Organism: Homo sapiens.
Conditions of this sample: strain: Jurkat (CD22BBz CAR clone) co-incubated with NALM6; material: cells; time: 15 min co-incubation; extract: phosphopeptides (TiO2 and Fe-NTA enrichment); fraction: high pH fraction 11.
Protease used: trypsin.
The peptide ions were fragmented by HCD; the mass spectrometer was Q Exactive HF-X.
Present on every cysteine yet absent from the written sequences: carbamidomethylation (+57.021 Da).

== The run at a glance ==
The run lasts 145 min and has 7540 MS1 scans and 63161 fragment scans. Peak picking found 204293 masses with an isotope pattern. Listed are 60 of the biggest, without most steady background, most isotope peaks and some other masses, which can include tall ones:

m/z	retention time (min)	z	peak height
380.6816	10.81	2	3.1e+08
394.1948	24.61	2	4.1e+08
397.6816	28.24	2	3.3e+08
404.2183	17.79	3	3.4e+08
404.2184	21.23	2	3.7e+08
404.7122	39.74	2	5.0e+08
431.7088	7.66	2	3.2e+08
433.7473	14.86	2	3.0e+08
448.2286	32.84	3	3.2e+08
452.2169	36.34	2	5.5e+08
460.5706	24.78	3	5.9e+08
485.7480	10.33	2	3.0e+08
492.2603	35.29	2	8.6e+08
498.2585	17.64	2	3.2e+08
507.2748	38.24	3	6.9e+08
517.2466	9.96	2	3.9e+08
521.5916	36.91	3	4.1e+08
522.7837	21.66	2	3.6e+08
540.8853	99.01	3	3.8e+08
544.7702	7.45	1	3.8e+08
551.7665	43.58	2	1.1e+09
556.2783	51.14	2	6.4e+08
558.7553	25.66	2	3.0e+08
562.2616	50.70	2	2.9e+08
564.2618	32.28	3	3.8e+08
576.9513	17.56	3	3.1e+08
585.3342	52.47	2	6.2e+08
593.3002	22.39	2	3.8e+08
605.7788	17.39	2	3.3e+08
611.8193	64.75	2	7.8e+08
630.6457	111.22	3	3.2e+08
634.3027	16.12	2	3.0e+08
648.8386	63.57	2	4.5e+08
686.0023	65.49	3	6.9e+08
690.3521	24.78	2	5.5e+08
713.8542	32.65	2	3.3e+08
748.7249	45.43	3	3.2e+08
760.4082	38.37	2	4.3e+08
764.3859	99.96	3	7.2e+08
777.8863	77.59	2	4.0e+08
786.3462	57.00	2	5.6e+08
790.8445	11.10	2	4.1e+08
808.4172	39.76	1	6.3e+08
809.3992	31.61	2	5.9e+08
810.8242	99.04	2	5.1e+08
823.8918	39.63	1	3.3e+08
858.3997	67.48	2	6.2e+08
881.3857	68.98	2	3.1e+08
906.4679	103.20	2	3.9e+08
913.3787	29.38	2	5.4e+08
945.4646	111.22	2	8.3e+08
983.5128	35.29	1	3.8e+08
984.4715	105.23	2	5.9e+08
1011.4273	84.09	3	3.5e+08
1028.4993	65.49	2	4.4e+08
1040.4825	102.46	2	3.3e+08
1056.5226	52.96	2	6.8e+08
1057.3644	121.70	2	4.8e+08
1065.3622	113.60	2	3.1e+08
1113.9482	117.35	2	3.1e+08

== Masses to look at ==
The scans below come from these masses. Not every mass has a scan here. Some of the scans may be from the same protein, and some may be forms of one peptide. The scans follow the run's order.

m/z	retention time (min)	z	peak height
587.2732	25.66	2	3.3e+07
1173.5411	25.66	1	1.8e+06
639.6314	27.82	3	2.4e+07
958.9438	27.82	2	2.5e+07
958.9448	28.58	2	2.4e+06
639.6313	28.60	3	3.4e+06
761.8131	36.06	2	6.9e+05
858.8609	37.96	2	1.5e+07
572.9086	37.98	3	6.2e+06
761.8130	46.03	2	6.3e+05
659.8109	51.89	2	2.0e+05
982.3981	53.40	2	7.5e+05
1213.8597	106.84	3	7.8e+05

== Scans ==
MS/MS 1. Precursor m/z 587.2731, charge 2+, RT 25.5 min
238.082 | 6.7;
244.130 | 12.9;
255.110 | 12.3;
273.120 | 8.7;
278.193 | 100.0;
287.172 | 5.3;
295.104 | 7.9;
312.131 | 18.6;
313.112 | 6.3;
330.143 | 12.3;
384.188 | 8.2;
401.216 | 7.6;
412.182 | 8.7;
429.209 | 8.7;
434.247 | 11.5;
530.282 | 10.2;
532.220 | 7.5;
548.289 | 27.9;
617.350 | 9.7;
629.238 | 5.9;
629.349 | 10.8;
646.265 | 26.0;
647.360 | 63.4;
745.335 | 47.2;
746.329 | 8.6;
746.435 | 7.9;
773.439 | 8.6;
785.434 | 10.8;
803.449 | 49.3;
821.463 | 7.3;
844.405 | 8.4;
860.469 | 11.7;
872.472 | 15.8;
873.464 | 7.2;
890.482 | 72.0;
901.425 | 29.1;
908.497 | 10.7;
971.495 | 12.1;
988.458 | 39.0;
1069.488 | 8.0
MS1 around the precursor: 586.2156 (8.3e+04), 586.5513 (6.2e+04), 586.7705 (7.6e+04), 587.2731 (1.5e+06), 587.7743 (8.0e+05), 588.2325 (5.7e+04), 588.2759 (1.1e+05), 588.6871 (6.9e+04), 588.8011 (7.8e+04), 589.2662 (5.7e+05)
Peaks accounted for: 278.193 (y2 +PR(+6.02)), 532.220 (y4 +SS(+79.97)), 646.265 (y5 +N), 745.335 (y6 +V), 844.405 (y7 +V), 901.425 (y8 +G), 988.458 (y9 +S), 273.120 (b3 +NAS), 330.143 (b4 +G), 429.209 (b5 +V), 434.247 (y4-H3PO4), 548.289 (y5-H3PO4), 629.238 (y5-NH3), 647.360 (y6-H3PO4), 746.435 (y7-H3PO4), 803.449 (y8-H3PO4), 890.482 (y9-H3PO4), 255.110 (b3-H2O), 312.131 (b4-H2O), 313.112 (b4-NH3), 412.182 (b5-NH3), 401.216 (a5), 244.130 (int. SGV)
Candidate sequences:
#1 NASGVVNSS(+79.97)PR(+6.02) [fairly high]
#2 NASGVVNS(+79.97)SPR(+6.02) [very low]

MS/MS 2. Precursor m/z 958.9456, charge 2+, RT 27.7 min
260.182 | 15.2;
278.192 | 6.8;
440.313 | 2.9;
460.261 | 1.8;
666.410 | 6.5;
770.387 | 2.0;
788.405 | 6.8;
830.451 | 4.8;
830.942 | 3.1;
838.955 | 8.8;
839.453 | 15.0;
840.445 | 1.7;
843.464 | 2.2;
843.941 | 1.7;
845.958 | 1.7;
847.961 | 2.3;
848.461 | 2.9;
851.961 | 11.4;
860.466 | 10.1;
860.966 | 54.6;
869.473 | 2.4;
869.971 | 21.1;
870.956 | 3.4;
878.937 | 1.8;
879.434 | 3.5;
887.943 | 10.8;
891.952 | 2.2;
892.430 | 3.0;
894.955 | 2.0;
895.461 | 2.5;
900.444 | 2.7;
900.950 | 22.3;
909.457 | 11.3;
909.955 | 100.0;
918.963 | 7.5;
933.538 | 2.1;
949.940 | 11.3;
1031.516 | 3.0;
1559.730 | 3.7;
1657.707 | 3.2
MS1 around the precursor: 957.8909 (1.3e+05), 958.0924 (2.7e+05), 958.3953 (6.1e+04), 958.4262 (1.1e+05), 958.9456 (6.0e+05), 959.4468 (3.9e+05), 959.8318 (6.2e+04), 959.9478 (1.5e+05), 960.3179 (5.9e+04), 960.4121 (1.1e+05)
Peaks accounted for: 278.192 (y2 +PR(+6.02)), 440.313 (y3 +R(+6.02)), 666.410 (y5 +PE), 1031.516 (y8 +PTS(+79.97)), 1657.707 (y14), 260.182 (b2 +R(+6.02)P), 460.261 (b4 +AE), 933.538 (y8-H3PO4), 1559.730 (y14-H3PO4), 788.405 (b8-H3PO4), 909.955 (precursor-H3PO4^2), 949.940 (precursor-H2O^2)
Candidate sequences:
#1 R(+6.02)PAEATSS(+79.97)PTS(+79.97)PER(+6.02)PR(+6.02) [low]
#2 R(+6.02)PAEATS(+79.97)SPTS(+79.97)PER(+6.02)PR(+6.02) [very low]
#3 R(+6.02)PAEAT(+79.97)SSPTS(+79.97)PER(+6.02)PR(+6.02) [very low]
#4 R(+6.02)PAEATSS(+79.97)PT(+79.97)SPER(+6.02)PR(+6.02) [very low]

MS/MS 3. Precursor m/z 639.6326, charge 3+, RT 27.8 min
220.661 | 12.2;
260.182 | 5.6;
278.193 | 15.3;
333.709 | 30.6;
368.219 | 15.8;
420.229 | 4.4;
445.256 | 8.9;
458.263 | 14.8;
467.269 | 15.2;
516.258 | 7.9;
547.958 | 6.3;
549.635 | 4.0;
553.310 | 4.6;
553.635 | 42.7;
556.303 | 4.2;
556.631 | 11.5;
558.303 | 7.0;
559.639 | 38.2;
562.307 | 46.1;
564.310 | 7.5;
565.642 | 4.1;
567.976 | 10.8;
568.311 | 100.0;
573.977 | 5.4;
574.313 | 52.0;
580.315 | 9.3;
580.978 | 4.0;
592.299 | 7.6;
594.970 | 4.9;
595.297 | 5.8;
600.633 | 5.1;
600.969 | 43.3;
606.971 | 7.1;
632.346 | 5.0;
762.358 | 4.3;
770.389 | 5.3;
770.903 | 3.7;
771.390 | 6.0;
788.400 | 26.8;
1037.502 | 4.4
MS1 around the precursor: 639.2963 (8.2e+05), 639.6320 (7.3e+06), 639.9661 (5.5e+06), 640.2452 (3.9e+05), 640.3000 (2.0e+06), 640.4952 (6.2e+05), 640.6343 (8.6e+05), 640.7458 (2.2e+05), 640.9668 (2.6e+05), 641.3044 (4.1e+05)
Peaks accounted for: 278.193 (y2 +PR(+6.02)), 220.661 (y3^2 +R(+6.02)), 333.709 (y5^2 +PE), 516.258 (y8^2 +PTS(+79.97)), 260.182 (b2 +R(+6.02)P), 632.346 (b6), 368.219 (y6-H3PO4^2), 467.269 (y8-H3PO4^2), 788.400 (b8-H3PO4), 606.971 (precursor-H3PO4^3)
Candidate sequences:
#1 R(+6.02)PAEATSS(+79.97)PTS(+79.97)PER(+6.02)PR(+6.02) [medium]
#2 R(+6.02)PAEATS(+79.97)SPTS(+79.97)PER(+6.02)PR(+6.02) [very low]

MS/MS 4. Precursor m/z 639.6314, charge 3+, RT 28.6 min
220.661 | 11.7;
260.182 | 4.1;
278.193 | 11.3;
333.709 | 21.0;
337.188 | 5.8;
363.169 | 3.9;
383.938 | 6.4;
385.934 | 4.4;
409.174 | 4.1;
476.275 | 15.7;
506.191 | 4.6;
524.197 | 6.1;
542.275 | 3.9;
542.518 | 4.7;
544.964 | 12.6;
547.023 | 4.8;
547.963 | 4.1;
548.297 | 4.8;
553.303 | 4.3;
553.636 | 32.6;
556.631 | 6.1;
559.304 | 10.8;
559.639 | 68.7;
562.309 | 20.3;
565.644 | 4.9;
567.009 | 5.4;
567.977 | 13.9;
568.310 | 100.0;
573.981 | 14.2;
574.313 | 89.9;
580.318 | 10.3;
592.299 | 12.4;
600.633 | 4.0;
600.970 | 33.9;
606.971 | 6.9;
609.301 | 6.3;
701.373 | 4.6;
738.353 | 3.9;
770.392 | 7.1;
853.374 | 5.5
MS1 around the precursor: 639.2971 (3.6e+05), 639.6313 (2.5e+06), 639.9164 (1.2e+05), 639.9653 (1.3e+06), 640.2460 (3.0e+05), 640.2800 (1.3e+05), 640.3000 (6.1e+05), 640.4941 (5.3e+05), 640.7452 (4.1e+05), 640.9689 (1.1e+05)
Peaks accounted for: 278.193 (y2 +PR(+6.02)), 220.661 (y3^2 +R(+6.02)), 333.709 (y5^2 +PE), 476.275 (y8^2 +PTS), 260.182 (b2 +R(+6.02)P), 701.373 (b7-H3PO4), 606.971 (precursor-H3PO4^3)
Candidate sequences:
#1 R(+6.02)PAEATS(+79.97)S(+79.97)PTSPER(+6.02)PR(+6.02) [low]
#2 R(+6.02)PAEAT(+79.97)SS(+79.97)PTSPER(+6.02)PR(+6.02) [very low]

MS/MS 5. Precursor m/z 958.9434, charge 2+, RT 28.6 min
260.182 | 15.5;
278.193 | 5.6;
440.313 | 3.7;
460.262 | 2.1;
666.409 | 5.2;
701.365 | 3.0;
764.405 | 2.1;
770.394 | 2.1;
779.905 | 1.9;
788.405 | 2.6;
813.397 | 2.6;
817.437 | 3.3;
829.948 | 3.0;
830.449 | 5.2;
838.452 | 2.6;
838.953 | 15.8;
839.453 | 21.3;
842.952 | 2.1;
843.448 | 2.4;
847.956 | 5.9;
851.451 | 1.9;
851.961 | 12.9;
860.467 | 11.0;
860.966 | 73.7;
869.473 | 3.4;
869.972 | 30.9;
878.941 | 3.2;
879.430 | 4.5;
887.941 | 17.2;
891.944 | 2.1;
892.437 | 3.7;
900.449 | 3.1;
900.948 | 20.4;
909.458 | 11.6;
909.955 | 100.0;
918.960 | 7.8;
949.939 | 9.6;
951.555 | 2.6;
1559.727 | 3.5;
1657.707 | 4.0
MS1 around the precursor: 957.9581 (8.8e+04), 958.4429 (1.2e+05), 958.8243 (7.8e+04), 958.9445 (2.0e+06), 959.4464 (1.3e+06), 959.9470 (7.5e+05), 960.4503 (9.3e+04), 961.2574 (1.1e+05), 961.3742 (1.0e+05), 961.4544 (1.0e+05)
Peaks accounted for: 278.193 (y2 +PR(+6.02)), 440.313 (y3 +R(+6.02)), 666.409 (y5 +PE), 1657.707 (y14), 260.182 (b2 +R(+6.02)P), 460.262 (b4 +AE), 1559.727 (y14-H3PO4), 701.365 (b7-H2O), 788.405 (b8-H3PO4), 909.955 (precursor-H3PO4^2), 949.939 (precursor-H2O^2)
Candidate sequences:
#1 R(+6.02)PAEATSS(+79.97)PTS(+79.97)PER(+6.02)PR(+6.02) [low]
#2 R(+6.02)PAEATS(+79.97)SPTS(+79.97)PER(+6.02)PR(+6.02) [very low]
#3 R(+6.02)PAEAT(+79.97)SSPTS(+79.97)PER(+6.02)PR(+6.02) [very low]
#4 R(+6.02)PAEATSSPT(+79.97)S(+79.97)PER(+6.02)PR(+6.02) [very low]

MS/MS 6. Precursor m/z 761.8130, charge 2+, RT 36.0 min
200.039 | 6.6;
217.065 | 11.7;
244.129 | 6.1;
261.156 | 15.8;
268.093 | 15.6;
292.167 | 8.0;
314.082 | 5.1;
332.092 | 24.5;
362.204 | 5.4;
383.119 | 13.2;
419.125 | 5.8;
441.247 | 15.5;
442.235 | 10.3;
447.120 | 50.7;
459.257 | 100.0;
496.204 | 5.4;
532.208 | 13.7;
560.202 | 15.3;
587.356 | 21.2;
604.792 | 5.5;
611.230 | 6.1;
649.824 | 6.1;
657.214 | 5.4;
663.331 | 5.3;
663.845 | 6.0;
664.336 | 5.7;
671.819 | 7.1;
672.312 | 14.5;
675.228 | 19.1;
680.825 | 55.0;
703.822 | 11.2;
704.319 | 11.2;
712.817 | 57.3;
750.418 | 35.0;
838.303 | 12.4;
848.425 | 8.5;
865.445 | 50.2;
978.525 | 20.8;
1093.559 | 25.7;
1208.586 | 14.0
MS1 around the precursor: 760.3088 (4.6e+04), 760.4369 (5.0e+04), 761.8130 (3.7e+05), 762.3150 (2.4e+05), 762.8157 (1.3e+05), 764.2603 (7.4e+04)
Peaks accounted for: 261.156 (y2 +NK), 362.204 (y3 +T), 459.257 (y4 +P), 587.356 (y5 +K), 750.418 (y6 +Y), 865.445 (y7 +D), 978.525 (y8 +I), 1093.559 (y9 +D), 1208.586 (y10 +D), 604.792 (y10^2), 244.129 (y2-NH3), 441.247 (y4-H2O), 442.235 (y4-NH3), 848.425 (y7-NH3), 217.065 (b2-H3PO4), 332.092 (b3-H3PO4), 447.120 (b4-H3PO4), 560.202 (b5-H3PO4), 675.228 (b6-H3PO4), 838.303 (b7-H3PO4), 712.817 (precursor-H3PO4^2), 292.167 (int. YK)
Candidate sequences:
#1 S(+79.97)M(+15.99)DDIDYKPTNK [high]

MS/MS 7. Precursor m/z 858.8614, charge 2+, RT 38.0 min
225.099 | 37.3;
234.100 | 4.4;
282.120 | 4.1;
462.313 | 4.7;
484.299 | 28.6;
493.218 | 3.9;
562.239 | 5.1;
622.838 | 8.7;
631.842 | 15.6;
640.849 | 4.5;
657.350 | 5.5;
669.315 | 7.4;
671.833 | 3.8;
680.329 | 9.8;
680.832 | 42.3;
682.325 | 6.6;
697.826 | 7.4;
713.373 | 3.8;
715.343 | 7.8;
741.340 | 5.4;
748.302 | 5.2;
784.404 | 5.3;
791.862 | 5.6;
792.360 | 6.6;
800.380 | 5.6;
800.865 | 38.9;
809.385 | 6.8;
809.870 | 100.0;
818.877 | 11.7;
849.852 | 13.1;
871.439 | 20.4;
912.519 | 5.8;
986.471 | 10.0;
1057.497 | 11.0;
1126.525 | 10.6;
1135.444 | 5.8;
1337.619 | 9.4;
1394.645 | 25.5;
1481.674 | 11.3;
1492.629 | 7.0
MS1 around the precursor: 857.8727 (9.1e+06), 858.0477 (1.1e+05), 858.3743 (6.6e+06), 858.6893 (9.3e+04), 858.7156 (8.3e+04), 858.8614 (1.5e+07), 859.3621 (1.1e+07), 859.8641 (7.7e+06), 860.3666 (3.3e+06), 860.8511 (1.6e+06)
Peaks accounted for: 484.299 (y4), 713.373 (y6 +ND), 784.404 (y7 +A), 871.439 (y8 +S), 986.471 (y9 +D), 1057.497 (y10 +A), 1492.629 (y14), 225.099 (b2 +HS), 282.120 (b3 +G), 493.218 (b5 +PN), 1126.525 (y11-H3PO4), 1337.619 (y13-H3PO4), 669.315 (y13-H3PO4^2), 1394.645 (y14-H3PO4), 697.826 (y14-H3PO4^2), 1481.674 (y15-H3PO4), 741.340 (y15-H3PO4^2), 562.239 (b6-H3PO4), 748.302 (b8-H3PO4), 1135.444 (b12-H3PO4), 809.870 (precursor-H3PO4^2), 849.852 (precursor-H2O^2)
Candidate sequences:
#1 HSGPNS(+79.97)ADSANDGFVR(+6.02) [high]

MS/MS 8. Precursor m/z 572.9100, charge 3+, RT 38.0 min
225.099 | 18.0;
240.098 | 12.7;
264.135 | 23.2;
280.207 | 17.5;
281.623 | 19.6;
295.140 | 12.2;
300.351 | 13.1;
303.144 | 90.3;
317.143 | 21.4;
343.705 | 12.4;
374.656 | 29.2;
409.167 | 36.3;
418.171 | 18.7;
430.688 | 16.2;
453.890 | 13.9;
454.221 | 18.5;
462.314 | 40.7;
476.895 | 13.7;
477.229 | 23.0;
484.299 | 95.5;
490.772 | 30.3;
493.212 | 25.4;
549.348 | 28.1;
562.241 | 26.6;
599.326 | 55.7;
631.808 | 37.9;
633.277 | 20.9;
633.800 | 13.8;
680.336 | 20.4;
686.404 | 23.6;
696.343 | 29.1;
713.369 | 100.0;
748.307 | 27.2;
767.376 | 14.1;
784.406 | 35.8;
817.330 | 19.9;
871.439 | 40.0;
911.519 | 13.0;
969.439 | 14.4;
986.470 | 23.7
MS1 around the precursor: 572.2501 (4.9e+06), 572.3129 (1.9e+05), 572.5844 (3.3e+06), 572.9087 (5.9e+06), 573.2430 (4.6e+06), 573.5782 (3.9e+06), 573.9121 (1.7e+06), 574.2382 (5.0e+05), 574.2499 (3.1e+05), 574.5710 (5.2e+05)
The same neutral mass as scan 7, at another charge and at about the same time. Shared peaks include scan 7's b2, b5, y4, y6, y7, y8 and y9.
Peaks accounted for: 280.207 (y2 +VR(+6.02)), 484.299 (y4 +GF), 599.326 (y5 +D), 713.369 (y6 +N), 784.406 (y7 +A), 871.439 (y8 +S), 986.470 (y9 +D), 225.099 (b2 +HS), 493.212 (b5 +GPN), 696.343 (y6-NH3), 767.376 (y7-NH3), 969.439 (y9-NH3), 562.241 (b6-H3PO4), 281.623 (b6-H3PO4^2), 633.277 (b7-H3PO4), 317.143 (b7-H3PO4^2), 748.307 (b8-H3PO4), 374.656 (b8-H3PO4^2), 418.171 (b9-H3PO4^2)
Candidate sequences:
#1 HSGPNS(+79.97)ADSANDGFVR(+6.02) [fairly high]
#2 HS(+79.97)GPNSADSANDGFVR(+6.02) [very low]

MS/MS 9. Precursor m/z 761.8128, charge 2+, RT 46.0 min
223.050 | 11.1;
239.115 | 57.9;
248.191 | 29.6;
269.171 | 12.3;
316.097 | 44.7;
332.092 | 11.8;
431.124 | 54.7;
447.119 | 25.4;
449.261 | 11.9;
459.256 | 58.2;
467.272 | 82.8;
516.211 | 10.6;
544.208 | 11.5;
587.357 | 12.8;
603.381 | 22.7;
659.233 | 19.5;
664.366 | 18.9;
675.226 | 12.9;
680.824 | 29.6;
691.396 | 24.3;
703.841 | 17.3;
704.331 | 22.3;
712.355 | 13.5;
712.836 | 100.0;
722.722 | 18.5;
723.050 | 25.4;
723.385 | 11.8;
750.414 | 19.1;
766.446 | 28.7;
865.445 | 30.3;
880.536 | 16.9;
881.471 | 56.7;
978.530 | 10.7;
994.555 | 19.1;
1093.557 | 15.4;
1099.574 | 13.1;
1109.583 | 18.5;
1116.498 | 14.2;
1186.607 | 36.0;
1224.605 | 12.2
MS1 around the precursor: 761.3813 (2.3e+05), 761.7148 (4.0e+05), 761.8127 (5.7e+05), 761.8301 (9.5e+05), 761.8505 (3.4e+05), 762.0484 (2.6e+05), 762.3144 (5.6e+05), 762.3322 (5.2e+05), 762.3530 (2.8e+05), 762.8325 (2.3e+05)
The same precursor as scan 6, but 10 min later. Shared peaks include that scan's y4, y5, y6, y7, y8 and y9.
Peaks accounted for: 459.256 (y4), 587.357 (y5 +K), 750.414 (y6 +Y), 865.445 (y7 +D), 978.530 (y8 +I), 1093.557 (y9 +D), 332.092 (b3-H3PO4), 447.119 (b4-H3PO4), 675.226 (b6-H3PO4)
Candidate sequences:
#1 S(+79.97)M(+15.99)DDIDYKPTNK [high]

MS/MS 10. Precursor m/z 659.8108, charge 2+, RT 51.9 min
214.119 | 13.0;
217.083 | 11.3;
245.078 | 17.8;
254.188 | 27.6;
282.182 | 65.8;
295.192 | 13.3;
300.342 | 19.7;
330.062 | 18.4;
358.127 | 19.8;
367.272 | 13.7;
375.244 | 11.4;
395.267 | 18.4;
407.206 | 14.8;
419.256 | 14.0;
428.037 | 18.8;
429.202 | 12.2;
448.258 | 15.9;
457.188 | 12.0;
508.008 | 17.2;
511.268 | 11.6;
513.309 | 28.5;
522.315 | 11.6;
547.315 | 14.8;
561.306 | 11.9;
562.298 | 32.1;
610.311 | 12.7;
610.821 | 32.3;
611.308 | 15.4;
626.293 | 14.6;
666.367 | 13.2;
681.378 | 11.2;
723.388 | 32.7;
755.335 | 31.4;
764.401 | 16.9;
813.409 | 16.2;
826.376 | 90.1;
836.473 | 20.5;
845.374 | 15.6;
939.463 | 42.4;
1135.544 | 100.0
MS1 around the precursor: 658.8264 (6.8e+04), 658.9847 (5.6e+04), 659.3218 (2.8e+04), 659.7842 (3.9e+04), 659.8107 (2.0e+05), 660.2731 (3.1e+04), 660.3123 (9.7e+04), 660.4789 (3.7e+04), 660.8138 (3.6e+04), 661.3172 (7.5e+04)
Peaks accounted for: 295.192 (y3 +SGK(+4.03)), 511.268 (y5 +SE), 626.293 (y6 +D), 755.335 (y7 +E), 826.376 (y8 +A), 939.463 (y9 +I), 407.206 (y4-NH3), 282.182 (b3-H3PO4), 395.267 (b4-H3PO4), 610.821 (precursor-H3PO4^2), 429.202 (int. IAED)
Candidate sequences:
#1 LS(+79.97)VIAEDSESGK(+4.03) [high]

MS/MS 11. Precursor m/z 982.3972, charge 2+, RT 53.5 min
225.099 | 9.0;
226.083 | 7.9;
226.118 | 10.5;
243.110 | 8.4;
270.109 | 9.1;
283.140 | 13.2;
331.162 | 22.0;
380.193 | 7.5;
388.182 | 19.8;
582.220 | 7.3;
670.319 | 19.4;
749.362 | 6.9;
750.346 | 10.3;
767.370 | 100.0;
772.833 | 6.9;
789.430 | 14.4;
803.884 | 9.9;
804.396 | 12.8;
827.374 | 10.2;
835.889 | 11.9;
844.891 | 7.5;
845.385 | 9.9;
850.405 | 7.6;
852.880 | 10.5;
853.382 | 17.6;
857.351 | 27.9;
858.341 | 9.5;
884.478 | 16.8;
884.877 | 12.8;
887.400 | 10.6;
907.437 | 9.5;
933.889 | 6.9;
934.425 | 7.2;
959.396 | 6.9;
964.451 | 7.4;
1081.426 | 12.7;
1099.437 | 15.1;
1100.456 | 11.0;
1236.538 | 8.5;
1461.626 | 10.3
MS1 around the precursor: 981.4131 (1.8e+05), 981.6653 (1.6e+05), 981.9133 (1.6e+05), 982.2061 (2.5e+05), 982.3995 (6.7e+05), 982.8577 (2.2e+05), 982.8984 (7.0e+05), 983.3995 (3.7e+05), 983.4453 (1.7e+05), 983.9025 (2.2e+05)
Peaks accounted for: 331.162 (y3 +PQS), 388.182 (y4 +G), 670.319 (y7 +PGQ), 767.370 (y8 +P), 243.110 (b2 +QN), 959.396 (b9), 749.362 (y8-H2O), 750.346 (y8-NH3), 850.405 (y9-H3PO4), 907.437 (y10-H3PO4), 225.099 (b2-H2O), 226.083 (b2-NH3), 582.220 (b6-NH3), 226.118 (int. PQ), 270.109 (int. PGD), 283.140 (int. PGQ), 380.193 (int. PPGQ)
Candidate sequences:
#1 QNPGDSCSLGT(+79.97)PPGQGPQS [fairly high]

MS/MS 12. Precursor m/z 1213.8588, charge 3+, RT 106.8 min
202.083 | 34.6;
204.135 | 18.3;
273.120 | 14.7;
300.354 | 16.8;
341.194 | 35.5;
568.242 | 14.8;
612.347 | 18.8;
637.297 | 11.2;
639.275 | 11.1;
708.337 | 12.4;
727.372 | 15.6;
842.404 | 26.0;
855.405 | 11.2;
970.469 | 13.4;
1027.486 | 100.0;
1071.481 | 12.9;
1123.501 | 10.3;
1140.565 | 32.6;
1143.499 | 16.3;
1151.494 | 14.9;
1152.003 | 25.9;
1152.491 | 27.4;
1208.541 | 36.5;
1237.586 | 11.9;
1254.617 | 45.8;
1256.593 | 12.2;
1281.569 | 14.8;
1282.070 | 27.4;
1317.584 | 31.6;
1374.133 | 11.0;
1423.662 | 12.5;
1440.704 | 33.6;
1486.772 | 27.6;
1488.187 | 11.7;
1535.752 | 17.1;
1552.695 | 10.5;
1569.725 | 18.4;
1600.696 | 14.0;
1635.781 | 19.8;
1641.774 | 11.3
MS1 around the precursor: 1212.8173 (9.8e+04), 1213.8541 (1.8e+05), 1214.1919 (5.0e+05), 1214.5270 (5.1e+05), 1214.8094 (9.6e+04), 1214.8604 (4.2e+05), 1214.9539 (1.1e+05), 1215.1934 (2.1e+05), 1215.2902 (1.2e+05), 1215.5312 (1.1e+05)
Peaks accounted for: 204.135 (y2 +GK), 341.194 (y3 +H), 612.347 (y6 +SAL), 727.372 (y7 +D), 842.404 (y8 +D), 970.469 (y9 +Q), 1027.486 (y10 +G), 1140.565 (y11 +L), 1254.617 (y12 +N), 1440.704 (y13 +W), 1569.725 (y14 +E), 1071.481 (y21^2), 1151.494 (y22^2 +C), 1281.569 (y24^2 +FL), 202.083 (b2 +SN), 273.120 (b3 +A), 1237.586 (y12-NH3), 1423.662 (y13-NH3), 1552.695 (y14-NH3), 568.242 (b6-H3PO4), 1152.003 (y22^2 M+1), 1282.070 (y24^2 M+1)
Candidate sequences:
#1 SNAPS(+79.97)ENNLAFLCGGSGDQAEWNLGQDDSALHGK [high]

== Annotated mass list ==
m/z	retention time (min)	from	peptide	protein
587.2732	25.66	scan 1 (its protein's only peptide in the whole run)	NASGVVNSS(+79.97)PR(+6.02) (site uncertain)	MACO1 (rests on one peptide)
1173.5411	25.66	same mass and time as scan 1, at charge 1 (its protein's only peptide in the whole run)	NASGVVNSS(+79.97)PR(+6.02) (site uncertain)	MACO1 (rests on one peptide)
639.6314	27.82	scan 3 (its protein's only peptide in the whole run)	R(+6.02)PAEATSS(+79.97)PTS(+79.97)PER(+6.02)PR(+6.02) (site uncertain)	MMTAG2 (rests on one peptide)
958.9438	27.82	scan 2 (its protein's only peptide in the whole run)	R(+6.02)PAEATSS(+79.97)PTS(+79.97)PER(+6.02)PR(+6.02) (uncertain)	MMTAG2, if the peptide is right (rests on one peptide)
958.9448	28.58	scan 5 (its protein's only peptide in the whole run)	R(+6.02)PAEATSS(+79.97)PTS(+79.97)PER(+6.02)PR(+6.02) (only a guess)	MMTAG2, if the peptide is right (rests on one peptide)
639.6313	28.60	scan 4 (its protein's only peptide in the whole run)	R(+6.02)PAEATS(+79.97)S(+79.97)PTSPER(+6.02)PR(+6.02) (only a guess)	MMTAG2, if the peptide is right (rests on one peptide)
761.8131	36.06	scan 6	S(+79.97)M(+15.99)DDIDYKPTNK	DENND1B
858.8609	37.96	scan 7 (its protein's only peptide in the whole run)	HSGPNS(+79.97)ADSANDGFVR(+6.02)	HNRNPF (rests on one peptide)
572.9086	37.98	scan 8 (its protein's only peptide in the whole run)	HSGPNS(+79.97)ADSANDGFVR(+6.02) (site uncertain)	HNRNPF (rests on one peptide)
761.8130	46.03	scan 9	S(+79.97)M(+15.99)DDIDYKPTNK	DENND1B
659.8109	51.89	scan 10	LS(+79.97)VIAEDSESGK(+4.03)	IL10RB
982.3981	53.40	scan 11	QNPGDSCSLGT(+79.97)PPGQGPQS	IL10RB
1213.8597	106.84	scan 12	SNAPS(+79.97)ENNLAFLCGGSGDQAEWNLGQDDSALHGK	DENND1B

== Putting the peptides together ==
- Scans 6, 9 and 12: 2 peptides of DENN domain-containing protein 1B (DENND1B, Q6P3S1). These scans cover residues 596-641 of its 775 residues.
- Scans 10 and 11: 2 peptides of Interleukin-10 receptor subunit beta (IL10RB, Q08334). These scans cover residues 295-325 of its 325 residues.